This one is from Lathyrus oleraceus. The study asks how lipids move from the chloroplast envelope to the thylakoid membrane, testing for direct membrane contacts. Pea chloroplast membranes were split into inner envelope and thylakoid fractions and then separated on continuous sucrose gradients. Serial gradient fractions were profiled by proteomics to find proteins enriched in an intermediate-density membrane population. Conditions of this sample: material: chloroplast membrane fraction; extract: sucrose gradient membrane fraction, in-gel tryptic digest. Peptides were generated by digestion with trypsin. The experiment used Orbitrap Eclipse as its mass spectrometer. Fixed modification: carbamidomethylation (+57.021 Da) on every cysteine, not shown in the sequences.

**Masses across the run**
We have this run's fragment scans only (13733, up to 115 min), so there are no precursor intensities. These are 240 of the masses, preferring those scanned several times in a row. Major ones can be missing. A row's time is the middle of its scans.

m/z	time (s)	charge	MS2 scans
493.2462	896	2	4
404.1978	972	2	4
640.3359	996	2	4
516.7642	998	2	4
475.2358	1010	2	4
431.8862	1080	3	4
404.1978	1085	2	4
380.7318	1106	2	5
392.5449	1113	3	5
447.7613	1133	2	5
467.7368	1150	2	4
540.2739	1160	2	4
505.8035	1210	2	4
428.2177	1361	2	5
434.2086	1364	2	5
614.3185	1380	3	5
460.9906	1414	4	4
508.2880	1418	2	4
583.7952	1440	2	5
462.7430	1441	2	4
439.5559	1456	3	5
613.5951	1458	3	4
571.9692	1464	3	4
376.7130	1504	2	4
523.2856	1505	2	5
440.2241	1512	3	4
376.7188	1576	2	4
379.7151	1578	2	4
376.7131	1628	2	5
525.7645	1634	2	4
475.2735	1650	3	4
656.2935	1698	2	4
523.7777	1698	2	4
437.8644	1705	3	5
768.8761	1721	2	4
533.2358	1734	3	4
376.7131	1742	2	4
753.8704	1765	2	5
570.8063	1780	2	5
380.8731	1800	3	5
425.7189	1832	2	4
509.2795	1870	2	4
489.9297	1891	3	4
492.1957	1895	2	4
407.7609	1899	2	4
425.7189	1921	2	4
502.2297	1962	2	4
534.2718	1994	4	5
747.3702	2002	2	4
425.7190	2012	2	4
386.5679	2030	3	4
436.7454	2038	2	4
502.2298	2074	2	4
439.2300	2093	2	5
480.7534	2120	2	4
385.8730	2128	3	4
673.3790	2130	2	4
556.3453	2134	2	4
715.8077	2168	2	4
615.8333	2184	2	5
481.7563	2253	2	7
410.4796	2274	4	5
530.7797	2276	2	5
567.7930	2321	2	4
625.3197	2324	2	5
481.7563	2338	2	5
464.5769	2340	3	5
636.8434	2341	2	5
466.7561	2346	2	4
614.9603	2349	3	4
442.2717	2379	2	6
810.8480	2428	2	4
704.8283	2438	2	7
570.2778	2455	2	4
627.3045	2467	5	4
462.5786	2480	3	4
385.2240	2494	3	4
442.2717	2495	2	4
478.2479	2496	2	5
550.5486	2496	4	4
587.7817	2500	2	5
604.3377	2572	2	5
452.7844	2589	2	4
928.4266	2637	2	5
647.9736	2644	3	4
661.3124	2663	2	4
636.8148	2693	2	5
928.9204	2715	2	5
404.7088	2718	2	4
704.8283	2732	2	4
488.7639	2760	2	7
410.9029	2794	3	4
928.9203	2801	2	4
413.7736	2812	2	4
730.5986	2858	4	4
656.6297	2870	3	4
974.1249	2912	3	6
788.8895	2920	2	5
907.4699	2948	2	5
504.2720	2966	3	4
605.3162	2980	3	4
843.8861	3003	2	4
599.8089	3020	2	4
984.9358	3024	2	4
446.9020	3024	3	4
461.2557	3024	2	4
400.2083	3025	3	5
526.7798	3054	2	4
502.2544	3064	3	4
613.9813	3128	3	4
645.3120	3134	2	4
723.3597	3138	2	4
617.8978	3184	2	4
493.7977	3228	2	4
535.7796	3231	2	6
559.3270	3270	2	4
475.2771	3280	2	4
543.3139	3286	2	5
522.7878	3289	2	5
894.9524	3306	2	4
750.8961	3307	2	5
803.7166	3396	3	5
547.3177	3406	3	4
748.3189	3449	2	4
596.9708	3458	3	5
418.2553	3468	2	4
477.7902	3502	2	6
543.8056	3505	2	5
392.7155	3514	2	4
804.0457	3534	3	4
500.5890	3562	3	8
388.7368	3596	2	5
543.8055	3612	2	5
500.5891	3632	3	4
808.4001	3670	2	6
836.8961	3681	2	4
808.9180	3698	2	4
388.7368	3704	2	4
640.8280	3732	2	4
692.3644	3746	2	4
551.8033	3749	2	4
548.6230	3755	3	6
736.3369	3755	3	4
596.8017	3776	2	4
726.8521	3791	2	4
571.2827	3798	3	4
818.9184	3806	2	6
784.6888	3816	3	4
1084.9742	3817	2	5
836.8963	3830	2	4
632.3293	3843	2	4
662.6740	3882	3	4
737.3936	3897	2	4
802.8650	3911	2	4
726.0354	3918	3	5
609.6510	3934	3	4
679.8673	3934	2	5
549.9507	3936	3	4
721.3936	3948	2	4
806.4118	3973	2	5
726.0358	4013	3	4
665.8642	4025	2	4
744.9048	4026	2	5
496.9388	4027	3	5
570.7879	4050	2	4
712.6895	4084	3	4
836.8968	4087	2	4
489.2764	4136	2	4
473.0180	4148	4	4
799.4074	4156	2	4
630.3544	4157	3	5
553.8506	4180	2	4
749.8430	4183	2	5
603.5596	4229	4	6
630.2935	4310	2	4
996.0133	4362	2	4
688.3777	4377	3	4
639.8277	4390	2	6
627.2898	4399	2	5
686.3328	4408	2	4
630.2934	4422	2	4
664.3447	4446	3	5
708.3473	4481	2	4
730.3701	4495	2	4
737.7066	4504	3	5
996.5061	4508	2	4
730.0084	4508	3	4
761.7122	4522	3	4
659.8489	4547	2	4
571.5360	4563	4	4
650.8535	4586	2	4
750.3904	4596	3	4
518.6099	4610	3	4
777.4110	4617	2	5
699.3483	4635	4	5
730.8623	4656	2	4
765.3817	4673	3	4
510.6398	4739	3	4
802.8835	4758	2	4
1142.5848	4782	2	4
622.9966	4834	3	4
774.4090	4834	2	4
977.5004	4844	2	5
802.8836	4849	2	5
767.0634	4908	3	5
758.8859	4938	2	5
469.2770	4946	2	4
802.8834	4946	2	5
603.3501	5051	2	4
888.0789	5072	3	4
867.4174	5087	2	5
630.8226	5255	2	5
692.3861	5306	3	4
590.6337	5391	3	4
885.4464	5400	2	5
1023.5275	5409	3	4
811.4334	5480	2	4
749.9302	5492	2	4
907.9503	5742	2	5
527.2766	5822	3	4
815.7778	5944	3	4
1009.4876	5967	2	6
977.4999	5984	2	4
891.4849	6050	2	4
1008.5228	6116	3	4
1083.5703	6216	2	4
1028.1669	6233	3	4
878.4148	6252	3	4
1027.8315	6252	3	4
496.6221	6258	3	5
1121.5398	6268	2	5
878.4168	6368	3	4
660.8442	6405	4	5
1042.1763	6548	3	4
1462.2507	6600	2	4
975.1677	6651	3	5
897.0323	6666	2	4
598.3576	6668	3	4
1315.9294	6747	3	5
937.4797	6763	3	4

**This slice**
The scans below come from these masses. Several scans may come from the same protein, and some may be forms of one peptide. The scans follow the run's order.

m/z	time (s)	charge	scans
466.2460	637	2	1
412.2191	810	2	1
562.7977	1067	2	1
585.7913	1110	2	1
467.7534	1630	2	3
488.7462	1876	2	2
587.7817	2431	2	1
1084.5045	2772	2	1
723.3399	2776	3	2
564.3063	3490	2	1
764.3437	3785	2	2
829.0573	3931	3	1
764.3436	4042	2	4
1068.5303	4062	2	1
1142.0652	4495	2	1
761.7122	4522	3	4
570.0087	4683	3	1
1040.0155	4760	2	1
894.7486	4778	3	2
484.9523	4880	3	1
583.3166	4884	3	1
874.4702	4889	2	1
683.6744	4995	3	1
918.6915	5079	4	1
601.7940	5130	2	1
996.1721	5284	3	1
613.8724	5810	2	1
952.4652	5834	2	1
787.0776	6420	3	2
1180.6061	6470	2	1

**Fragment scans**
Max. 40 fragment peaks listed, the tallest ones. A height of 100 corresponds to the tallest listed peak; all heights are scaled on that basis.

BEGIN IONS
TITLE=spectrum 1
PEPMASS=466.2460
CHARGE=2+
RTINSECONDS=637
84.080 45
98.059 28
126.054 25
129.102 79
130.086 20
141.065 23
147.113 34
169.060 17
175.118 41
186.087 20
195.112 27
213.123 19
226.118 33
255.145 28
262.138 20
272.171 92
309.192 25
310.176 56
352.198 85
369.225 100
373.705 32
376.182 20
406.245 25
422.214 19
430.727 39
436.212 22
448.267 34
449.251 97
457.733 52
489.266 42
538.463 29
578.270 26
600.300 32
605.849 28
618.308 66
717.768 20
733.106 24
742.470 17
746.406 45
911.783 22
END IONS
Ion assignments: y1 +K (147.113), y2 +D (262.138), y3 +N (376.182), y4 +L (489.266), y5 +E (618.308), y6 +K (746.406), y6 2+ (373.705), y7 2+ +N (430.727), b2 +AN (186.087), y1-H2O (129.102), y1-NH3 (130.086), y5-H2O (600.300), y7-NH3 2+ (422.214), b2-NH3 (169.060), p-NH3 2+ (457.733), immonium K-NH3 (84.080)
Top hit: ANKELNDK
Estimated probability: 0.99
Source protein: Photosystem I reaction center subunit N, chloroplastic (KIW84_052037, A0A9D4WLL5)

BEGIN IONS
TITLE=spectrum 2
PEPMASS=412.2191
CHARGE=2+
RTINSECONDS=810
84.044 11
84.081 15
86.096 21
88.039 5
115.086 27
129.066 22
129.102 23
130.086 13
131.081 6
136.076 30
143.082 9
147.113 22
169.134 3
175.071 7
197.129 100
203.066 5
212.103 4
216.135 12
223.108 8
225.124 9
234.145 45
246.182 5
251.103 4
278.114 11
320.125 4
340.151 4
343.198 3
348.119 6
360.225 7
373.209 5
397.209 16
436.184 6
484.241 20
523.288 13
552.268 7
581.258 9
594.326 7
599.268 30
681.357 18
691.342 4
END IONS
Ion assignments: y1 +K (147.113), y2 +V (246.182), y3 +N (360.225), y4 +Y (523.288), y5 +A (594.326), y6 +S (681.357), b2 +AA (143.082), y1-H2O (129.102), y1-NH3 (130.086), y3-NH3 (343.198), b3-H2O (212.103), a2 (115.086), int(SAYN) (436.184), immonium K-NH3 (84.081), immonium Y (136.076)
Top hit: AASAYNVK
Estimated probability: 0.99
Source protein: Large ribosomal subunit protein uL15c (RPL15, P31165)

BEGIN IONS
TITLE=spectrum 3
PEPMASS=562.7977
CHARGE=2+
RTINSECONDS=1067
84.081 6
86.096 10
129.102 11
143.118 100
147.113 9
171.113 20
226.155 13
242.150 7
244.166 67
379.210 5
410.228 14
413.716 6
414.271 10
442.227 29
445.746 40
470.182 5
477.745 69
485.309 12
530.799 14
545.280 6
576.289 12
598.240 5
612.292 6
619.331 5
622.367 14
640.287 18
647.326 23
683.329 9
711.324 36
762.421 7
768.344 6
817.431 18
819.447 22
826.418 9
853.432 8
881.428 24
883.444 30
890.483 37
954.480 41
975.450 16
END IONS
Ion assignments: y1 +K (147.113), y2 +P (244.166), y4 +GL (414.271), y5 +A (485.309), y6 +H (622.367), y8 +GM[Oxidation] (826.418), y8 2+ (413.716), y9 +G (883.444), y9 2+ (442.227), y10 +A (954.480), y10 2+ (477.745), b2 +GI (171.113), b3 +A (242.150), b7 (640.287), b8 +A (711.324), b9 +G (768.344), b10 +L (881.428), y1-H2O (129.102), y2-H2O (226.155), y8-CH4SO (762.421), y9-CH4SO (819.447), y9-CH4SO 2+ (410.228), y10-CH4SO (890.483), y10-CH4SO 2+ (445.746), b7-CH4SO (576.289), b8-CH4SO (647.326), b10-CH4SO (817.431), a2 (143.118), a7 (612.292), a8 (683.329), a10 (853.432), p-CH4SO 2+ (530.799), int(HAGL) (379.210), immonium K-NH3 (84.081), immonium L/I (86.096)
Top hit: GIAGGM[Oxidation]HAGLPK
Estimated probability: 0.99
Source protein: Large ribosomal subunit protein uL15c (RPL15, P31165)

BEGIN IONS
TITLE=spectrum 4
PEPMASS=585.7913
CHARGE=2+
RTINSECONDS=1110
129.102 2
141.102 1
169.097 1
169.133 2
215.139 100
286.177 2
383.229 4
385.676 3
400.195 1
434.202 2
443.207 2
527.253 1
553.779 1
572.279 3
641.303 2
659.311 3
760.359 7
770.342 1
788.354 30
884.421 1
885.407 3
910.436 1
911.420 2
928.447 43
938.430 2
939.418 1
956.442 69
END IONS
Ion assignments: y2 +PV (215.139), y3 +A (286.177), y4 +P (383.229), b4 (400.195), b6 +TA (572.279), b7 +S (659.311), b8 +E (788.354), b9 +P (885.407), b9 2+ (443.207), b10 +A (956.442), b11 2+ +P (527.253), b7-H2O (641.303), b8-H2O (770.342), b8-H2O 2+ (385.676), b9-H2O 2+ (434.202), b10-H2O (938.430), b10-NH3 (939.418), a8 (760.359), a10 (928.447), int(PA-CO) (141.102), int(PA) (169.097)
Top hit: RGGETASEPAPV
Estimated probability: 0.99
Source protein: Large ribosomal subunit protein uL15c (RPL15, P31165)

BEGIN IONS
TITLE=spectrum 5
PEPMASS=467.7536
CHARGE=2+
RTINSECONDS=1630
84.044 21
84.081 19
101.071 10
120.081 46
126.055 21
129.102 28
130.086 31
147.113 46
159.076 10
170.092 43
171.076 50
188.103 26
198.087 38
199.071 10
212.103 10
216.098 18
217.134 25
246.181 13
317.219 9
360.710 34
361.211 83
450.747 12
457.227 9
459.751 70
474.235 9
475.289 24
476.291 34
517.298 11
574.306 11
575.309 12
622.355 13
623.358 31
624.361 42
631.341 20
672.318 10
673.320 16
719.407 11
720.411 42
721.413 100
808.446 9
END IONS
Ion assignments: y1 +K (147.113), y2 +V (246.181), y3 +A (317.219), y5 +GT (475.289), y6 +F (622.355), y7 +P (719.407), b2 +QS (216.098), y1-H2O (129.102), y1-NH3 (130.086), b2-H2O (198.087), b2-NH3 (199.071), a1 (101.071), a2 (188.103), int(PFGTA) (474.235), immonium Q-NH3 (84.044), immonium K-NH3 (84.081), immonium F (120.081)
Top hit: QSPFGTAVK
Estimated probability: 0.99
Source protein: peptidylprolyl isomerase (KIW84_062100, A0A9D4W605)

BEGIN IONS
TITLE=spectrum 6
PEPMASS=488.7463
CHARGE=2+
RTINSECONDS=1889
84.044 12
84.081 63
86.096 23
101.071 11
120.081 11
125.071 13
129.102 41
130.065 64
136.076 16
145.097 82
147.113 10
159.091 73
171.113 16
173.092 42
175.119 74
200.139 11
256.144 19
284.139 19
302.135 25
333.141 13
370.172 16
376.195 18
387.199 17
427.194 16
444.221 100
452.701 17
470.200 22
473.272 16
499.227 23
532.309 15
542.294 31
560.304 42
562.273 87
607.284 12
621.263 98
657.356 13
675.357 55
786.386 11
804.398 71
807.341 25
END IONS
Ion assignments: y1 +R (175.119), y3 +NS (376.195), y4 +W (562.273), y5 +I (675.357), y6 +E (804.398), b2 +TA (173.092), b3 +E (302.135), y6-H2O (786.386), a2 (145.097), immonium E-H2O (84.044), immonium L/I (86.096), immonium W (159.091)
Top hit: TAEIWNSR
Estimated probability: 0.99
Source protein: Uncharacterized protein (KIW84_034414, A0A9D5B4C4)

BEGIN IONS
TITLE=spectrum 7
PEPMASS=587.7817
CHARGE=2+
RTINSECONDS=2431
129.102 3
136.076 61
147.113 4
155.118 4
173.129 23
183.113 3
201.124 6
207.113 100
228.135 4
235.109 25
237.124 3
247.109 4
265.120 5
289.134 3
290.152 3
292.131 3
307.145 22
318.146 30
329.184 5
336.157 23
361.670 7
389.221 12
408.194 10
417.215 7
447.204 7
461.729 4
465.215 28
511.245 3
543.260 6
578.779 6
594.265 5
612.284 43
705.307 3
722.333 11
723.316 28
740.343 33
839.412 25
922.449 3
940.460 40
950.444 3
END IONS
Ion assignments: y1 +K (147.113), y2 +C (307.145), y3 +T (408.194), y4 +G (465.215), y5 +F (612.284), y6 +Q (740.343), y7 +V (839.412), y8 +T (940.460), b2 +AY (235.109), b3 +T (336.157), y1-H2O (129.102), y2-H2O (289.134), y4-H2O (447.204), y6-H2O (722.333), y6-NH3 (723.316), y6-H2O 2+ (361.670), y8-H2O (922.449), y8-H2O 2+ (461.729), y9-H2O 2+ (543.260), b3-H2O (318.146), b4-H2O (417.215), a2 (207.113), p-H2O 2+ (578.779), int(TV-CO) (173.129), int(TV-H2O) (183.113), int(TV) (201.124), int(VQ) (228.135), int(YT-CO) (237.124), int(YT-H2O) (247.109), int(YT) (265.120), int(TVQ) (329.184), immonium Y (136.076)
Top hit: AYTVQFGTCK
Estimated probability: 0.99
Source protein: Photosystem I reaction center subunit N, chloroplastic (KIW84_052037, A0A9D4WLL5)

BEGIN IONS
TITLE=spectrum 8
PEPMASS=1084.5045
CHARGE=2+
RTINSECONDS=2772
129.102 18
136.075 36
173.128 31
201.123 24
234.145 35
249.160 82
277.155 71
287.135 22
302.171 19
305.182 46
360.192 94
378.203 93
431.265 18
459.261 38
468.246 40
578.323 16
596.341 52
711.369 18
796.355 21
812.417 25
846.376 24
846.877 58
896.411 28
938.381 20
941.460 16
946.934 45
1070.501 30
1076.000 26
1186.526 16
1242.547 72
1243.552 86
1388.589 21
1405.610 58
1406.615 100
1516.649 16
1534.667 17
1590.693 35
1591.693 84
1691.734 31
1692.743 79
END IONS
Ion assignments: y2 +SK (234.145), y3 +A (305.182), y4 +Y (468.246), y5 +K (596.341), y6 +D (711.369), y7 +T (812.417), y8 +E (941.460), y9 +E (1070.501), y11 +GD (1242.547), y12 +Y (1405.610), y14 +GQ (1590.693), y15 +T (1691.734), y15 2+ (846.376), b2 +LY (277.155), b3 +T (378.203), b5 +VT (578.323), y1-H2O (129.102), y12-NH3 (1388.589), y13-NH3 (1516.649), b3-H2O (360.192), b4-H2O (459.261), a2 (249.160), p-NH3 2+ (1076.000), int(TV-CO) (173.128), int(TV) (201.123), int(TGQ) (287.135), int(TVT) (302.171), immonium Y (136.075), y11 iso1 (1243.552)
Top hit: LYTVTGQYGDEETDKYASK
Estimated probability: 0.99
Source protein: PsbP domain-containing protein 3 (KIW84_050260, A0A9D4WJ57)

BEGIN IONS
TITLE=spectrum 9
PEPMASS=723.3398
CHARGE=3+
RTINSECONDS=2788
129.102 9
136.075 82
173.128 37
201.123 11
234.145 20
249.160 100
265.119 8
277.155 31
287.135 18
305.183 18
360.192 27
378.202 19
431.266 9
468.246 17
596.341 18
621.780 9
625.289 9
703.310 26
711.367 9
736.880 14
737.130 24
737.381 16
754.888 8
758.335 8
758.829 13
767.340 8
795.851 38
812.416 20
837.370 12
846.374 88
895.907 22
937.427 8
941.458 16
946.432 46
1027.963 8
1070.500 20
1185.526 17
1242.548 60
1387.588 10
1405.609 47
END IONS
Same neutral mass as scan 8, in a different charge state and at about the same time. Recurring here: scan 8's y5, y6, y7, y8, y9, y11, y12 and y15 2+.
Ion assignments: y2 +SK (234.145), y3 +A (305.183), y4 +Y (468.246), y5 +K (596.341), y6 +D (711.367), y7 +T (812.416), y8 +E (941.458), y9 +E (1070.500), y10 +D (1185.526), y11 +G (1242.548), y11 2+ (621.780), y12 +Y (1405.609), y12 2+ (703.310), y13 2+ +Q (767.340), y14 2+ +G (795.851), y15 2+ +T (846.374), y16 2+ +V (895.907), y17 2+ +T (946.432), y18 2+ +Y (1027.963), b2 +LY (277.155), b3 +T (378.202), y1-H2O (129.102), y13-H2O 2+ (758.335), y13-NH3 2+ (758.829), y15-H2O 2+ (837.370), y17-H2O 2+ (937.427), b3-H2O (360.192), a2 (249.160), int(TV-CO) (173.128), int(TV) (201.123), int(YT) (265.119), int(TGQ) (287.135), immonium Y (136.075)
Top hit: LYTVTGQYGDEETDKYASK
Estimated probability: 0.99
Source protein: PsbP domain-containing protein 3 (KIW84_050260, A0A9D4WJ57)

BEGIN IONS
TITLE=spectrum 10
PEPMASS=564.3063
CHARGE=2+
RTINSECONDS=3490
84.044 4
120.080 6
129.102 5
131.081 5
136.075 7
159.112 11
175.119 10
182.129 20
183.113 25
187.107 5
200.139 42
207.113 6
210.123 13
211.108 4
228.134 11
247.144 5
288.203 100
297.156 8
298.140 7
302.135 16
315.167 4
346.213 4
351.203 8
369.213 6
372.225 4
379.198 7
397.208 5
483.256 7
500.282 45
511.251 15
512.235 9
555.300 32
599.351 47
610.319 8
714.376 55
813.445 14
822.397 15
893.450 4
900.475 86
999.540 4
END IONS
Ion assignments: y1 +R (175.119), y2 +I (288.203), y4 +PD (500.282), y5 +V (599.351), y6 +D (714.376), y7 +V (813.445), y8 +S (900.475), y9 +V (999.540), b2 +QV (228.134), b3 +S (315.167), y4-NH3 (483.256), b2-H2O (210.123), b2-NH3 (211.108), b3-H2O (297.156), b3-NH3 (298.140), b4-NH3 (397.208), b5-H2O (511.251), b5-NH3 (512.235), b6-H2O (610.319), b8-H2O (822.397), a2 (200.139), p-H2O 2+ (555.300), int(VS-CO) (159.112), int(VS) (187.107), int(SVD) (302.135), immonium Q-NH3 (84.044)
Top hit: QVSVDVPDIR
Estimated probability: 0.99
Source protein: a variant or close relative of ATP-dependent zinc metalloprotease FTSH 2 (KIW84_072256, A0A9D4ZU44)

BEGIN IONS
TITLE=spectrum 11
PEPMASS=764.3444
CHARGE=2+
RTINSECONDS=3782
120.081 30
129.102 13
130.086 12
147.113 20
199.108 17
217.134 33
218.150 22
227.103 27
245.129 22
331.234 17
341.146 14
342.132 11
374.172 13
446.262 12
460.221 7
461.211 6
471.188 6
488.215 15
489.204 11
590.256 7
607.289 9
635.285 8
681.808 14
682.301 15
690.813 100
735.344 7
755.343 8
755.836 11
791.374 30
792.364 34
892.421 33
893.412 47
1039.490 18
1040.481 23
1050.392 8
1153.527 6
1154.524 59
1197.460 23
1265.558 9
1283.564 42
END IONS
Ion assignments: y1 +K (147.113), y2 +A (218.150), y3 +L (331.234), y4 +D (446.262), y6 +CQ[Deamidated] (735.344), y7 +G (792.364), y8 +T (893.412), y9 +F (1040.481), y10 +N (1154.524), y11 +E (1283.564), y12 2+ +P (690.813), b2 +FP (245.129), b3 +E (374.172), b4 +N (488.215), b5 +F (635.285), b10 (1197.460), y1-H2O (129.102), y1-NH3 (130.086), y11-H2O (1265.558), y12-H2O 2+ (681.808), y12-NH3 2+ (682.301), b4-NH3 (471.188), a2 (217.134), a4 (460.221), a5 (607.289), p-H2O 2+ (755.343), p-NH3 2+ (755.836), int(PE-CO) (199.108), int(PE) (227.103), int(PEN) (341.146), immonium F (120.081)
Top hit: FPENFTGCQ[Deamidated]DLAK
Estimated probability: 0.90
Competing matches: FPEN[Deamidated]FTGCQDLAK [0.05]
Source protein: Photosystem I reaction center subunit N, chloroplastic (KIW84_052037, A0A9D4WLL5)

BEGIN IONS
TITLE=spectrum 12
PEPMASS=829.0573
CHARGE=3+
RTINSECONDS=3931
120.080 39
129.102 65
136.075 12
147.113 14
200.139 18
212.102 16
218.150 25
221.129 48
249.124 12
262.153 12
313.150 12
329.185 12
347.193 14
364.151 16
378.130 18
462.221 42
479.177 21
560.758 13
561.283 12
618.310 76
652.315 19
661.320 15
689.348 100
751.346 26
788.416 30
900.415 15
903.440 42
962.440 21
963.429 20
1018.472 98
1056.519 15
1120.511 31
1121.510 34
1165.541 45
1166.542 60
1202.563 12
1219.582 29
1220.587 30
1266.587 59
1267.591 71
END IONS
Ion assignments: y1 +K (147.113), y2 +A (218.150), y3 +E (347.193), y4 +D (462.221), y5 +V (561.283), y6 +G (618.310), y7 +A (689.348), y8 +V (788.416), y9 +D (903.440), y10 +D (1018.472), y11 +F (1165.541), y12 +T (1266.587), b2 +AK (200.139), b6 (751.346), b8 +PN (962.440), b10 +TG (1120.511), b10 2+ (560.758), b11 +V (1219.582), y1-H2O (129.102), y3-H2O (329.185), b10-CH4SO (1056.519), b11-NH3 (1202.563), int(PN) (212.102), int(TF-CO) (221.129), int(TF) (249.124), int(PNT) (313.150), int(TFD) (364.151), int(FDD) (378.130), int(TFDD) (479.177), immonium F (120.080), b10 iso1 (1121.510), y11 iso1 (1166.542), b11 iso1 (1220.587), y12 iso1 (1267.591)
Top hit: AKFQM[Oxidation]EPNTGVTFDDVAGVDEAK
Estimated probability: 0.99
Source protein: ATP-dependent zinc metalloprotease FTSH 2 (KIW84_072256, A0A9D4ZU44)

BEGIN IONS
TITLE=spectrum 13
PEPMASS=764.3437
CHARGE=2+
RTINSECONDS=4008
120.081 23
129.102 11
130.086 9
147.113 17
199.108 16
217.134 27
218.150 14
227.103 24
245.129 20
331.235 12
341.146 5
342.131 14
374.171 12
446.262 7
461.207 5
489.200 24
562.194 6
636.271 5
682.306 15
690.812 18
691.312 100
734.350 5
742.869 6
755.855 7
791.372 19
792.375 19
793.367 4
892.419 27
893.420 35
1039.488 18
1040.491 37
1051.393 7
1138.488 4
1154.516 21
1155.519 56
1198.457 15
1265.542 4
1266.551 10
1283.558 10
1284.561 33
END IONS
Same precursor as scan 11, but 4 min later. A modification may sit on another residue here, which would move the fragments between the two sites. The peaks in common include that scan's b3, y1, y2, y3, y4, y10, y11 and y12 2+.
Ion assignments: y1 +K (147.113), y2 +A (218.150), y3 +L (331.235), y4 +D (446.262), y6 +CQ (734.350), y7 +G (791.372), y8 +T (892.419), y9 +F (1039.488), y10 +N[Deamidated] (1154.516), y11 +E (1283.558), y12 2+ +P (690.812), b2 +FP (245.129), b3 +E (374.171), b4 +N[Deamidated] (489.200), b5 +F (636.271), y1-H2O (129.102), y1-NH3 (130.086), y11-H2O (1265.542), a2 (217.134), a4 (461.207), int(PE-CO) (199.108), int(PE) (227.103), int(PEN[Deamidated]) (342.131), immonium F (120.081), y7 iso1 (792.375)
Top hit: FPEN[Deamidated]FTGCQDLAK
Estimated probability: 0.99
Source protein: Photosystem I reaction center subunit N, chloroplastic (KIW84_052037, A0A9D4WLL5)

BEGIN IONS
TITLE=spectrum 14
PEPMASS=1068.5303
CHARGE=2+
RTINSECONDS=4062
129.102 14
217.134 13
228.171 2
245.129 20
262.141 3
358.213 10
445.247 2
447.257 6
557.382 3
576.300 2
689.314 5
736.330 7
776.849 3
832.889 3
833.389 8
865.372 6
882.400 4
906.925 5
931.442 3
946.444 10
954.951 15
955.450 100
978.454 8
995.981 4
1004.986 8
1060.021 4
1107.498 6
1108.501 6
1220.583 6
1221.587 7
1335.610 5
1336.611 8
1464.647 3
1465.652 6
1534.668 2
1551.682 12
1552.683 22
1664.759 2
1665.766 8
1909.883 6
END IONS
Ion assignments: y2 +DK (262.141), y4 +GK (447.257), y5 +E (576.300), y6 +C (736.330), y7 +E (865.372), y8 +L (978.454), y9 +E (1107.498), y10 +L (1220.583), y11 +D (1335.610), y12 +E (1464.647), y13 +S (1551.682), y14 +I (1664.759), y14 2+ (832.889), y16 2+ +PF (954.951), b2 +KV (228.171), y1-H2O (129.102), y13-NH3 (1534.668), y16-NH3 2+ (946.444), p-NH3 2+ (1060.021), int(PFI) (358.213), int(PFIS) (445.247), int(PFISED) (689.314), y9 iso1 (1108.501), y10 iso1 (1221.587), y11 iso1 (1336.611)
Top hit: KVPFISEDLELECEGKDK
Estimated probability: 0.99
Source protein: Photosystem I reaction center subunit N, chloroplastic (KIW84_052037, A0A9D4WLL5)

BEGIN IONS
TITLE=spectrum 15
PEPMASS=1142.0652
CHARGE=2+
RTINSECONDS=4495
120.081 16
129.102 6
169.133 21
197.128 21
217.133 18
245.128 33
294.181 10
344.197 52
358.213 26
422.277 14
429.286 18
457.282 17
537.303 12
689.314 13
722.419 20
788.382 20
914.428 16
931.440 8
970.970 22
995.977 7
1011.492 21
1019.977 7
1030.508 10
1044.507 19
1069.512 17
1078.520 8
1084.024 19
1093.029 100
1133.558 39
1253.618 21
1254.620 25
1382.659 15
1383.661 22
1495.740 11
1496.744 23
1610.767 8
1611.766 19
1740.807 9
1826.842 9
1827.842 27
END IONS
Ion assignments: y2 +FK (294.181), y3 +K (422.277), y4 +D (537.303), y6 +GK (722.419), y8 +CE (1011.492), y10 +LE (1253.618), y11 +E (1382.659), y12 +L (1495.740), y13 +D (1610.767), y15 +SE (1826.842), b2 +VP (197.128), b3 +F (344.197), b4 +I (457.282), b7 +SED (788.382), b9 +LE (1030.508), y1-H2O (129.102), y18-NH3 2+ (1084.024), b11-H2O (1254.620), a2 (169.133), a4 (429.286), p-NH3 2+ (1133.558), int(PF-CO) (217.133), int(PF) (245.128), int(PFI) (358.213), int(PFISED) (689.314), immonium F (120.081), y11 iso1 (1383.661)
Top hit: VPFISEDLELECEGKDKFK
Estimated probability: 0.99
Source protein: Photosystem I reaction center subunit N, chloroplastic (KIW84_052037, A0A9D4WLL5)

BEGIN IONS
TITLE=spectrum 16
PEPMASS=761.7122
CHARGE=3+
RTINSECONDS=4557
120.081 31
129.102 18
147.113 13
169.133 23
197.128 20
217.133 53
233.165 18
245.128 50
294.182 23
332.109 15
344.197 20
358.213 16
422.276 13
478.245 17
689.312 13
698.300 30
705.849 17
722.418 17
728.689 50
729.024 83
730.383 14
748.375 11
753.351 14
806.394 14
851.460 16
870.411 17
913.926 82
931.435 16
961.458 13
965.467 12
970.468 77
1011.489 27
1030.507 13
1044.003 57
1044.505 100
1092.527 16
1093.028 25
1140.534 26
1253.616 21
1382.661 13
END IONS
The same neutral mass as scan 15, at another charge. The peaks in common include scan 15's b3, b9, y2, y3, y6, y8, y10 and y11.
Ion assignments: y1 +K (147.113), y2 +F (294.182), y3 +K (422.276), y6 +GKD (722.418), y7 +E (851.460), y8 +C (1011.489), y9 +E (1140.534), y10 +L (1253.616), y11 +E (1382.661), y12 2+ +L (748.375), y14 2+ +ED (870.411), y15 2+ +S (913.926), y16 2+ +I (970.468), y17 2+ +F (1044.003), y18 2+ +P (1092.527), y18 3+ (728.689), b2 +VP (197.128), b3 +F (344.197), b9 (1030.507), b16 2+ (931.435), y1-H2O (129.102), y16-H2O 2+ (961.458), a2 (169.133), int(PF-CO) (217.133), int(PF) (245.128), int(SED) (332.109), int(PFI) (358.213), int(PFISED) (689.312), immonium F (120.081), y18 3+ iso1 (729.024), y17 2+ iso1 (1044.505), y18 2+ iso1 (1093.028)
Top hit: VPFISEDLELECEGKDKFK
Estimated probability: 0.99
Source protein: Photosystem I reaction center subunit N, chloroplastic (KIW84_052037, A0A9D4WLL5)

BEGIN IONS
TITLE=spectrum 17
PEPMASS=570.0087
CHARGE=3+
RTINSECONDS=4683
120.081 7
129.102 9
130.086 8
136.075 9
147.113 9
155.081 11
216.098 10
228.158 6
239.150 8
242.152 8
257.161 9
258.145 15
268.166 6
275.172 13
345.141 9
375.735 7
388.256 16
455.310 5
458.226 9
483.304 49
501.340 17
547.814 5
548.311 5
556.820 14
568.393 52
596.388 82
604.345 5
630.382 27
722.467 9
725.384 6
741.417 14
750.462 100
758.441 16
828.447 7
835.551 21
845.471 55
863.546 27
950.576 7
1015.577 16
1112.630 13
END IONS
Ion assignments: y1 +K (147.113), y2 +Q (275.172), y3 +L (388.256), y4 +L (501.340), y5 +E (630.382), y6 +Q (758.441), y7 +S (845.471), y9 +GL (1015.577), y10 +P (1112.630), y10 2+ (556.820), b4 (483.304), b5 +L (596.388), b7 +PG (750.462), b7 2+ (375.735), b8 +L (863.546), b9 +S (950.576), b11 2+ +QE (604.345), y1-H2O (129.102), y1-NH3 (130.086), y2-H2O (257.161), y2-NH3 (258.145), y6-NH3 (741.417), y7-NH3 (828.447), y10-H2O 2+ (547.814), y10-NH3 2+ (548.311), b2-NH3 (239.150), b2-NH3 2+ (120.081), a4 (455.310), a5 (568.393), a7 (722.467), a8 (835.551), int(PG) (155.081), int(SQ) (216.098), int(QL) (242.152), int(LPG) (268.166), int(SQE) (345.141), int(LSQE) (458.226)
Top hit: VRVQLPGLSQELLQK
Estimated probability: 0.99
Source protein: ATP-dependent zinc metalloprotease FTSH 2 (KIW84_072256, A0A9D4ZU44)

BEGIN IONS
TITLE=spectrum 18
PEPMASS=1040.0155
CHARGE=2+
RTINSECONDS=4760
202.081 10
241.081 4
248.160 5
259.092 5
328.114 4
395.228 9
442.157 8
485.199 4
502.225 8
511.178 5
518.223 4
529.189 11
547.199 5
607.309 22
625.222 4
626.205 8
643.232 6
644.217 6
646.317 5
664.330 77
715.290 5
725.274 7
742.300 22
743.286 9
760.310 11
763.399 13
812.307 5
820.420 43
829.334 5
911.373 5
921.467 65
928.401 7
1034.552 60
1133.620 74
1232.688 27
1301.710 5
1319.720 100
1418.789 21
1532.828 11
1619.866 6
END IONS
Ion assignments: y2 +TK (248.160), y3 +F (395.228), y5 +PD (607.309), y6 +G (664.330), y7 +V (763.399), y8 +G (820.420), y9 +T (921.467), y10 +I (1034.552), y11 +V (1133.620), y12 +V (1232.688), y13 +S (1319.720), y14 +V (1418.789), y15 +N (1532.828), y16 +S (1619.866), b2 +EE (259.092), b5 +SNS (547.199), b7 +NV (760.310), y6-H2O (646.317), y13-H2O (1301.710), b2-H2O (241.081), b3-H2O (328.114), b4-H2O (442.157), b5-H2O (529.189), b6-H2O (643.232), b6-NH3 (644.217), b7-H2O (742.300), b7-NH3 (743.286), b8-H2O (829.334), b9-H2O (928.401), int(SN) (202.081)
Top hit: EESNSNVSVVITGVGPDFTK
Estimated probability: 0.99
Source protein: PsbP domain-containing protein 3 (KIW84_050260, A0A9D4WJ57)

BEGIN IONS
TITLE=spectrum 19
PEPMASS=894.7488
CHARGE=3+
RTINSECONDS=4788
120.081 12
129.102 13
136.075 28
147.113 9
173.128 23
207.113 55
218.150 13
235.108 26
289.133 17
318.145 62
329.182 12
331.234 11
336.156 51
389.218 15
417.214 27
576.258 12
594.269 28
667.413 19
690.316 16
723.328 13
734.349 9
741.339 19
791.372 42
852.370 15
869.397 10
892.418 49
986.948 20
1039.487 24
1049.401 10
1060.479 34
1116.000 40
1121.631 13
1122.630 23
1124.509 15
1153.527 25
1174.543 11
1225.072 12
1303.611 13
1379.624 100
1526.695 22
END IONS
Relative to scan 7, this peptide measures about 1507.68 Da heavier. Recurring here: that scan's b2, b3 and y1.
Ion assignments: y1 +K (147.113), y2 +A (218.150), y3 +L (331.234), y6 +CQD (734.349), y7 +G (791.372), y8 +T (892.418), y9 +F (1039.487), y10 +N (1153.527), y12 +PE (1379.624), y12 2+ (690.316), y13 +F (1526.695), y17 2+ (986.948), y18 2+ +F (1060.479), y19 2+ +Q (1124.509), b2 +AY (235.108), b3 +T (336.156), b11 (1303.611), y1-H2O (129.102), y19-NH3 2+ (1116.000), b3-H2O (318.145), b4-H2O (417.214), a2 (207.113), int(CK) (289.133), int(TVQ) (329.182), immonium F (120.081), immonium Y (136.075)
Top hit: AYTVQFGTCKFPENFTGCQDLAK
Estimated probability: 0.99
Source protein: Photosystem I reaction center subunit N, chloroplastic (KIW84_052037, A0A9D4WLL5)

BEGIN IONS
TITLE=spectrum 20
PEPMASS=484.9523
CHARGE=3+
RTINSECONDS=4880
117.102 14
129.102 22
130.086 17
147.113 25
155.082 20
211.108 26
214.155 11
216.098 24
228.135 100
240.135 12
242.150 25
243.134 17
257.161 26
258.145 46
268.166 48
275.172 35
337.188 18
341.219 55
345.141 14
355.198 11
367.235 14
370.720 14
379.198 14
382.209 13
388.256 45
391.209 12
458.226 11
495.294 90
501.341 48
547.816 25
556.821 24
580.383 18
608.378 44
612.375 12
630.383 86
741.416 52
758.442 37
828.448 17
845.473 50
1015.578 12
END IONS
Against scan 17, the neutral mass is about 255.17 Da lighter. The peaks in common include scan 17's y2, y3, y4, y5, y6, y7, y9 and y10 2+. Moved by the same mass: scan 17's b4 to 228.135 (b2 here), b5 to 341.219 (b3 here), b7 to 495.294 (b5 here), b8 to 608.378 (b6 here).
Ion assignments: y1 +K (147.113), y2 +Q (275.172), y3 +L (388.256), y4 +L (501.341), y5 +E (630.383), y6 +Q (758.442), y7 +S (845.473), y9 +GL (1015.578), y10 2+ +P (556.821), b2 +VQ (228.135), b3 +L (341.219), b5 +PG (495.294), b6 +L (608.378), y1-H2O (129.102), y1-NH3 (130.086), y2-H2O (257.161), y2-NH3 (258.145), y5-H2O (612.375), y6-NH3 (741.416), y6-H2O 2+ (370.720), y7-NH3 (828.448), y10-H2O 2+ (547.816), b2-NH3 (211.108), a6 (580.383), int(PG) (155.082), int(QL-CO) (214.155), int(SQ) (216.098), int(QL) (242.150), int(EL) (243.134), int(LPG) (268.166), int(SQE) (345.141), int(PGLS) (355.198), int(LSQE) (458.226)
Top hit: VQLPGLSQELLQK
Estimated probability: 0.99
Source protein: ATP-dependent zinc metalloprotease FTSH 2 (KIW84_072256, A0A9D4ZU44)

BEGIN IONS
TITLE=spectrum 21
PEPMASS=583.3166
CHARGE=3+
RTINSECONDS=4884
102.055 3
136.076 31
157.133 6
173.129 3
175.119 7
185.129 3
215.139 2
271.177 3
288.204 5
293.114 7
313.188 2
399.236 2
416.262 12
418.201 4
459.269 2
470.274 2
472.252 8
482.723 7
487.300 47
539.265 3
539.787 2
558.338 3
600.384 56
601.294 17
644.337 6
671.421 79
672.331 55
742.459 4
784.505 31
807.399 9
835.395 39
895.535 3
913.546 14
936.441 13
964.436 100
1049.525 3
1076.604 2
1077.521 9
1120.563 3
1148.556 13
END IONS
Ion assignments: y1 +R (175.119), y2 +I (288.204), y3 +Q (416.262), y4 +A (487.300), y5 +L (600.384), y6 +A (671.421), y7 +I (784.505), y8 +E (913.546), y9 +Y (1076.604), b4 (472.252), b5 +E (601.294), b6 +A (672.331), b7 +Y (835.395), b7 2+ (418.201), b8 +E (964.436), b8 2+ (482.723), b9 +I (1077.521), b9 2+ (539.265), b10 +A (1148.556), y2-NH3 (271.177), y3-NH3 (399.236), y4-NH3 (470.274), y8-H2O (895.535), a6 (644.337), a7 (807.399), a8 (936.441), a9 (1049.525), a10 (1120.563), int(IA-CO) (157.133), int(IA) (185.129), int(YE) (293.114), int(LAQ) (313.188), immonium E (102.055), immonium Y (136.076)
Top hit: RLSDEAYEIALAQIR
Estimated probability: 0.99
Source protein: ATP-dependent zinc metalloprotease FTSH 2 (KIW84_072256, A0A9D4ZU44)

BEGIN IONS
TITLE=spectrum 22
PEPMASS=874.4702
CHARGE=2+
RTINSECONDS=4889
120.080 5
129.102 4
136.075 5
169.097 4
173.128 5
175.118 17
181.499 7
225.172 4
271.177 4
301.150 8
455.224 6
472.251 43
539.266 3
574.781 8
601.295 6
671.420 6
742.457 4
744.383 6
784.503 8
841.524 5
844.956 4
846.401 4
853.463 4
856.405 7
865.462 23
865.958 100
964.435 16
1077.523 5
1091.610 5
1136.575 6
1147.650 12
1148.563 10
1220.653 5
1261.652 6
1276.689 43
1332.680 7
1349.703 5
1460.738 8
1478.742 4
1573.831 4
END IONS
Same neutral mass as scan 21, in a different charge state and at about the same time. Recurring here: scan 21's b5, b8, b9, b9 2+, b10, y1, y6 and y7.
Ion assignments: y1 +R (175.118), y6 (671.420), y7 +I (784.503), y10 +AYE (1147.650), y11 +E (1276.689), y13 +SD (1478.742), b4 (472.251), b5 +E (601.295), b8 +AYE (964.435), b9 +I (1077.523), b9 2+ (539.266), b10 +A (1148.563), b10 2+ (574.781), b11 +L (1261.652), b12 +A (1332.680), b13 +Q (1460.738), b14 +I (1573.831), y2-NH3 (271.177), b4-NH3 (455.224), p-H2O 2+ (865.462), p-NH3 2+ (865.958), immonium Y (136.075)
Top hit: RLSDEAYEIALAQIR
Estimated probability: 0.99
Source protein: ATP-dependent zinc metalloprotease FTSH 2 (KIW84_072256, A0A9D4ZU44)

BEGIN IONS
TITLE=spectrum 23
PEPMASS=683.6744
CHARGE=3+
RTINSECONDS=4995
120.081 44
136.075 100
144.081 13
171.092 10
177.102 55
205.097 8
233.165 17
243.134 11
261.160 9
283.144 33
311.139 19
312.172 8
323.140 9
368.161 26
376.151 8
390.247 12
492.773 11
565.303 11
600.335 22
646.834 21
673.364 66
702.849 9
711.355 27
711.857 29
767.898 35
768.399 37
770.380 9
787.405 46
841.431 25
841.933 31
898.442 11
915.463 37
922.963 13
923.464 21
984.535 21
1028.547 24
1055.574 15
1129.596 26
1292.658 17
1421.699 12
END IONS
Ion assignments: y3 +SRK (390.247), y6 +PGE (673.364), y7 +N (787.405), y8 +Q (915.463), y9 +L (1028.547), y10 +T (1129.596), y10 2+ (565.303), y11 +Y (1292.658), y11 2+ (646.834), y12 +E (1421.699), y12 2+ (711.355), y13 2+ +I (767.898), y14 2+ +F (841.431), y15 2+ +Y (922.963), b2 +GF (205.097), b3 +Y (368.161), y7-NH3 (770.380), y8-NH3 (898.442), a2 (177.102), int(FI-CO) (233.165), int(IE) (243.134), int(FI) (261.160), int(FY-CO) (283.144), int(FY) (311.139), immonium F (120.081), immonium Y (136.075), y12 2+ iso1 (711.857), y13 2+ iso1 (768.399), y14 2+ iso1 (841.933), y15 2+ iso1 (923.464)
Top hit: GFYFIEYTLQNPGESRK
Estimated probability: 0.99
Source protein: PsbP domain-containing protein 3 (KIW84_050260, A0A9D4WJ57)

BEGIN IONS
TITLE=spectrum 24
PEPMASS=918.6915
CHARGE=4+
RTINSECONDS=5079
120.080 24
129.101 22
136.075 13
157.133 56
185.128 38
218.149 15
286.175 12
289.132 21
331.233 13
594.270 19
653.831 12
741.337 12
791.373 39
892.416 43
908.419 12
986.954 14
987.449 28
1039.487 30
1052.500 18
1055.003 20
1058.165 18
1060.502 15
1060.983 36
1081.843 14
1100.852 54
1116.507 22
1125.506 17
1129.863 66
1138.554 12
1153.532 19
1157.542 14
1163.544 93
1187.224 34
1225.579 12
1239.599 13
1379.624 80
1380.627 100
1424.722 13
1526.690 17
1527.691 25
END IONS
Ion assignments: y2 +AK (218.149), y3 +L (331.233), y7 (791.373), y8 +T (892.416), y9 +F (1039.487), y10 +N (1153.532), y12 +PE (1379.624), y13 +F (1526.690), y17 2+ (986.954), b2 +LA (185.128), b3 +T (286.175), y1-H2O (129.101), b13-H2O 2+ (653.831), a2 (157.133), immonium F (120.080), immonium Y (136.075), y17 2+ iso1 (987.449), y12 iso1 (1380.627), y13 iso1 (1527.691)
Top hit: LATSGANFARAYTVQFGTCKFPENFTGCQDLAK as its M+1 isotope
Estimated probability: 0.90

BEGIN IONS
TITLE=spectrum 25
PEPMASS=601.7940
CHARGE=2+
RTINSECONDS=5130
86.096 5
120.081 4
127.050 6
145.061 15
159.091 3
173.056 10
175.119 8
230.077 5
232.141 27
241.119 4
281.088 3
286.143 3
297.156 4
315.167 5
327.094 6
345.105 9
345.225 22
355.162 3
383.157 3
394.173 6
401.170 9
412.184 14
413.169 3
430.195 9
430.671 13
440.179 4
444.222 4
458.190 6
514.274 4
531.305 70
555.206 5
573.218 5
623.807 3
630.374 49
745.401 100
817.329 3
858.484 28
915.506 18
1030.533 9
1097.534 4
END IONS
Ion assignments: nothing assigned
Top hit: unknown

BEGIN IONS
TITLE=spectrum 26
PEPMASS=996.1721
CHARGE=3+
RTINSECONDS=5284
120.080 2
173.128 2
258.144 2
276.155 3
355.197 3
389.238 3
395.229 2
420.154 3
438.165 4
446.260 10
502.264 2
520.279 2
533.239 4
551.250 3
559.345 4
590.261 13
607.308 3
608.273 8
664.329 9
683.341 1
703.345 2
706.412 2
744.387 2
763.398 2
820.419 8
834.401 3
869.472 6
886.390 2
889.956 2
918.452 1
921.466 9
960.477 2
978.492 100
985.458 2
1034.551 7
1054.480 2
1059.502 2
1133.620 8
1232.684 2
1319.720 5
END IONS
Compared with scan 18, the neutral mass is about 907.48 Da heavier. The peaks in common include scan 18's y6, y7, y8, y9, y10, y11, y12 and y13.
Ion assignments: y3 +FTK (395.229), y5 +PD (607.308), y6 +G (664.329), y7 +V (763.398), y8 +G (820.419), y9 +T (921.466), y10 +I (1034.551), y11 +V (1133.620), y12 +V (1232.684), y13 +S (1319.720), b5 (520.279), b6 +Y (683.341), b15 2+ (834.401), b4-H2O (355.197), b5-H2O (502.264), b17-H2O 2+ (918.452), a2 (173.128), int(TGV) (258.144), immonium F (120.080)
Top hit: SLTAFYPKEESNSNVSVVITGVGPDFTK
Estimated probability: 0.90
Source protein: PsbP domain-containing protein 3 (KIW84_050260, A0A9D4WJ57)

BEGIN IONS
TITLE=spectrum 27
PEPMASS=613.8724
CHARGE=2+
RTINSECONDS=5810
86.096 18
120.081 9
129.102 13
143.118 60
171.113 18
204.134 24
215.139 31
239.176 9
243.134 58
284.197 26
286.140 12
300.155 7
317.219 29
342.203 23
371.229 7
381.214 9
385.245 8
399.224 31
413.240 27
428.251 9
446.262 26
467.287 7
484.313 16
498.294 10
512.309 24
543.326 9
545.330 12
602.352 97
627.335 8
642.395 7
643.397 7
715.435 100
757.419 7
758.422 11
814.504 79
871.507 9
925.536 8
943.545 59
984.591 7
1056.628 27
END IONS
Ion assignments: y2 +GK (204.134), y3 +I (317.219), y4 +E (446.262), y5 +V (545.330), y6 +G (602.352), y7 +I (715.435), y8 +V (814.504), y9 +E (943.545), y10 +L (1056.628), b2 +GI (171.113), b3 +L (284.197), b4 +E (413.240), b5 +V (512.309), y1-H2O (129.102), y4-H2O (428.251), y9-H2O (925.536), a2 (143.118), a4 (385.245), a5 (484.313), int(LE-CO) (215.139), int(LE) (243.134), int(GVE) (286.140), int(EIG) (300.155), int(LEV) (342.203), int(EVIG) (399.224), immonium L/I (86.096)
Top hit: GILEVIGVEIGK
Estimated probability: 0.99
Source protein: Uncharacterized protein (KIW84_034414, A0A9D5B4C4)

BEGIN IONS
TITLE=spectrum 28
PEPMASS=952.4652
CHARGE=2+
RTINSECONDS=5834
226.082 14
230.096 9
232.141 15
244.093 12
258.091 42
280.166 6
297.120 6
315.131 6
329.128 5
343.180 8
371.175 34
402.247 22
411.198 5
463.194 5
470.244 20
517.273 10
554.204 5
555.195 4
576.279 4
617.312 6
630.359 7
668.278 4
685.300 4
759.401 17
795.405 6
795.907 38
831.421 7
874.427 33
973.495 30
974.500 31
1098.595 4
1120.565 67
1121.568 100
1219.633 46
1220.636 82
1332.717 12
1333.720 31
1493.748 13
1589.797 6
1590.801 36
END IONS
Ion assignments: y2 +GR (232.141), y4 +AV (402.247), y5 +D (517.273), y6 +I (630.359), y7 +E (759.401), y8 +D (874.427), y9 +V (973.495), y10 +F (1120.565), y11 +V (1219.633), y12 +I (1332.717), y14 +PC (1589.797), y14 2+ (795.405), b2 +EN (244.093), b3 +A (315.131), b6 +PCI (685.300), b2-H2O (226.082), b3-H2O (297.120), b5-H2O (554.204), b6-NH3 (668.278), int(PC-CO) (230.096), int(PC) (258.091), int(APC) (329.128), int(PCI) (371.175), int(PCIV) (470.244), int(PCIVF) (617.312), y9 iso1 (974.500)
Top hit: ENAPCIVFVDEIDAVGR
Estimated probability: 0.99
Source protein: ATP-dependent zinc metalloprotease FTSH 2 (KIW84_072256, A0A9D4ZU44)

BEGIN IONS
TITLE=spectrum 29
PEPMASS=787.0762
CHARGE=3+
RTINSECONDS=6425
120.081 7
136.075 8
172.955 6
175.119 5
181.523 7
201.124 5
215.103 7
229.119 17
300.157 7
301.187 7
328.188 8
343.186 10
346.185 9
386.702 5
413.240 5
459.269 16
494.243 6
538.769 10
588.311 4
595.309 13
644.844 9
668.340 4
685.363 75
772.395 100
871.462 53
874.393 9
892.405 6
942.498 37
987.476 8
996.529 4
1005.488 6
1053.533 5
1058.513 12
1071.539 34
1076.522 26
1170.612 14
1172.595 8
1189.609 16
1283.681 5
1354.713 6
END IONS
Ion assignments: y1 +R (175.119), y3 +GN (346.185), y4 +L (459.269), y5 +E (588.311), y6 +P (685.363), y6 2+ (343.186), y7 +S (772.395), y7 2+ (386.702), y8 +V (871.462), y9 +A (942.498), y10 +E (1071.539), y11 +V (1170.612), y12 +I (1283.681), b2 +VD (215.103), b3 +L (328.188), b8 (892.405), b9 +I (1005.488), b10 +A (1076.522), b11 +I (1189.609), y6-NH3 (668.340), y10-H2O (1053.533), b8-H2O (874.393), b9-H2O (987.476), b10-H2O (1058.513), b11-NH3 (1172.595), int(DL-CO) (201.124), int(DL) (229.119), int(VEA) (300.157), int(AIVE) (413.240), immonium Y (136.075)
Top hit: VDLYENGTIAIVEAVSPELGNR
Estimated probability: 0.99
Source protein: ATP-dependent zinc metalloprotease FTSH 2 (KIW84_072256, A0A9D4ZU44)

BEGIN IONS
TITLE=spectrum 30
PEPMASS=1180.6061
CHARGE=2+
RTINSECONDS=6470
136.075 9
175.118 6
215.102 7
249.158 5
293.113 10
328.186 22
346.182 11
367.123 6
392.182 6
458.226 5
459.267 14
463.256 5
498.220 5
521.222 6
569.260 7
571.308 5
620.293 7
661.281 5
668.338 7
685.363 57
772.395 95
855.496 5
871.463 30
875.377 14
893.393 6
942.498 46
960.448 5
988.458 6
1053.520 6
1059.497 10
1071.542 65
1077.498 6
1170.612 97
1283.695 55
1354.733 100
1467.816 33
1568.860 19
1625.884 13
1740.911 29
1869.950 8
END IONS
Against scan 29, this peptide measures about 0.99 Da heavier. The peaks in common include scan 29's y4, y6, y7, y8, y9, y10, y11 and y12. Moved by the same mass: scan 29's b8 to 893.393.
Ion assignments: y1 +R (175.118), y3 +GN (346.182), y4 +L (459.267), y6 +PE (685.363), y7 +S (772.395), y8 +V (871.463), y9 +A (942.498), y10 +E (1071.542), y11 +V (1170.612), y12 +I (1283.695), y13 +A (1354.733), y14 +I (1467.816), y15 +T (1568.860), y16 +G (1625.884), y17 +N[Deamidated] (1740.911), y18 +E (1869.950), b2 +VD (215.102), b3 +L (328.186), b5 +YE (620.293), b8 +N[Deamidated]GT (893.393), y6-NH3 (668.338), b8-H2O (875.377), b9-H2O (988.458), b10-H2O (1059.497), int(YE) (293.113), int(DLY) (392.182), int(DLYE) (521.222), immonium Y (136.075)
Top hit: VDLYEN[Deamidated]GTIAIVEAVSPELGNR
Estimated probability: 0.99
Source protein: ATP-dependent zinc metalloprotease FTSH 2 (KIW84_072256, A0A9D4ZU44)

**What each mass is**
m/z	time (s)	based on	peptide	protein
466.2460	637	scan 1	ANKELNDK	Photosystem I reaction center subunit N, chloroplastic (A0A9D4WLL5)
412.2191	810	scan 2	AASAYNVK	RPL15
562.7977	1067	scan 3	GIAGGM[Oxidation]HAGLPK	RPL15
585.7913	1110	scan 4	RGGETASEPAPV	RPL15
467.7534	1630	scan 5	QSPFGTAVK	peptidylprolyl isomerase (A0A9D4W605)
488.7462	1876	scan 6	TAEIWNSR	Uncharacterized protein (A0A9D5B4C4)
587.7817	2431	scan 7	AYTVQFGTCK	Photosystem I reaction center subunit N, chloroplastic (A0A9D4WLL5)
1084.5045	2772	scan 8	LYTVTGQYGDEETDKYASK	PsbP domain-containing protein 3 (A0A9D4WJ57)
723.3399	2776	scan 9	LYTVTGQYGDEETDKYASK	PsbP domain-containing protein 3 (A0A9D4WJ57)
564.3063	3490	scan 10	QVSVDVPDIR	a variant or close relative of ATP-dependent zinc metalloprotease FTSH 2 (A0A9D4ZU44)
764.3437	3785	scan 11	FPENFTGCQ[Deamidated]DLAK (site uncertain)	Photosystem I reaction center subunit N, chloroplastic (A0A9D4WLL5)
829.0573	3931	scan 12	AKFQM[Oxidation]EPNTGVTFDDVAGVDEAK	ATP-dependent zinc metalloprotease FTSH 2 (A0A9D4ZU44)
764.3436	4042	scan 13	FPEN[Deamidated]FTGCQDLAK	Photosystem I reaction center subunit N, chloroplastic (A0A9D4WLL5)
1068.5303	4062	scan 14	KVPFISEDLELECEGKDK	Photosystem I reaction center subunit N, chloroplastic (A0A9D4WLL5)
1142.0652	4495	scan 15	VPFISEDLELECEGKDKFK	Photosystem I reaction center subunit N, chloroplastic (A0A9D4WLL5)
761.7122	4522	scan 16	VPFISEDLELECEGKDKFK	Photosystem I reaction center subunit N, chloroplastic (A0A9D4WLL5)
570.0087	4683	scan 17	VRVQLPGLSQELLQK	ATP-dependent zinc metalloprotease FTSH 2 (A0A9D4ZU44)
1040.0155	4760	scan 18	EESNSNVSVVITGVGPDFTK	PsbP domain-containing protein 3 (A0A9D4WJ57)
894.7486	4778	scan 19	AYTVQFGTCKFPENFTGCQDLAK	Photosystem I reaction center subunit N, chloroplastic (A0A9D4WLL5)
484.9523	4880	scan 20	VQLPGLSQELLQK	ATP-dependent zinc metalloprotease FTSH 2 (A0A9D4ZU44)
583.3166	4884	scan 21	RLSDEAYEIALAQIR	ATP-dependent zinc metalloprotease FTSH 2 (A0A9D4ZU44)
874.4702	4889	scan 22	RLSDEAYEIALAQIR	ATP-dependent zinc metalloprotease FTSH 2 (A0A9D4ZU44)
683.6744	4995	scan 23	GFYFIEYTLQNPGESRK	PsbP domain-containing protein 3 (A0A9D4WJ57)
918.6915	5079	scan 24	LATSGANFARAYTVQFGTCKFPENFTGCQDLAK as its M+1 isotope	-
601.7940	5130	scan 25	unknown	-
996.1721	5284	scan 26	SLTAFYPKEESNSNVSVVITGVGPDFTK	PsbP domain-containing protein 3 (A0A9D4WJ57)
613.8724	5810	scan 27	GILEVIGVEIGK	Uncharacterized protein (A0A9D5B4C4)
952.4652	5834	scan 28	ENAPCIVFVDEIDAVGR	ATP-dependent zinc metalloprotease FTSH 2 (A0A9D4ZU44)
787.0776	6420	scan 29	VDLYENGTIAIVEAVSPELGNR	ATP-dependent zinc metalloprotease FTSH 2 (A0A9D4ZU44)
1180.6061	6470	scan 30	VDLYEN[Deamidated]GTIAIVEAVSPELGNR	ATP-dependent zinc metalloprotease FTSH 2 (A0A9D4ZU44)

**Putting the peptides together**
- Scans 1, 7, 11, 13, 14, 15, 16 and 19: 6 peptides of Photosystem I reaction center subunit N, chloroplastic (KIW84_052037, A0A9D4WLL5). These scans cover residues 97-104, 117-139 and 142-161 of its 170 residues.
- Scans 2, 3 and 4: 3 peptides of Large ribosomal subunit protein uL15c (RPL15, P31165). These scans cover residues 51-58, 131-142 and 247-258 of its 258 residues.
- Scans 6 and 27: 2 peptides of Uncharacterized protein (KIW84_034414, A0A9D5B4C4). These scans cover residues 77-84 and 103-114 of its 120 residues.
- Scans 8, 9, 18, 23 and 26: 4 peptides of PsbP domain-containing protein 3 (KIW84_050260, A0A9D4WJ57). These scans cover residues 113-140, 180-196 and 213-231 of its 243 residues.
- Scans 10, 12, 17, 20, 21, 22, 28, 29 and 30: 7 peptides of ATP-dependent zinc metalloprotease FTSH 2 (KIW84_072256, A0A9D4ZU44) or of its close relatives.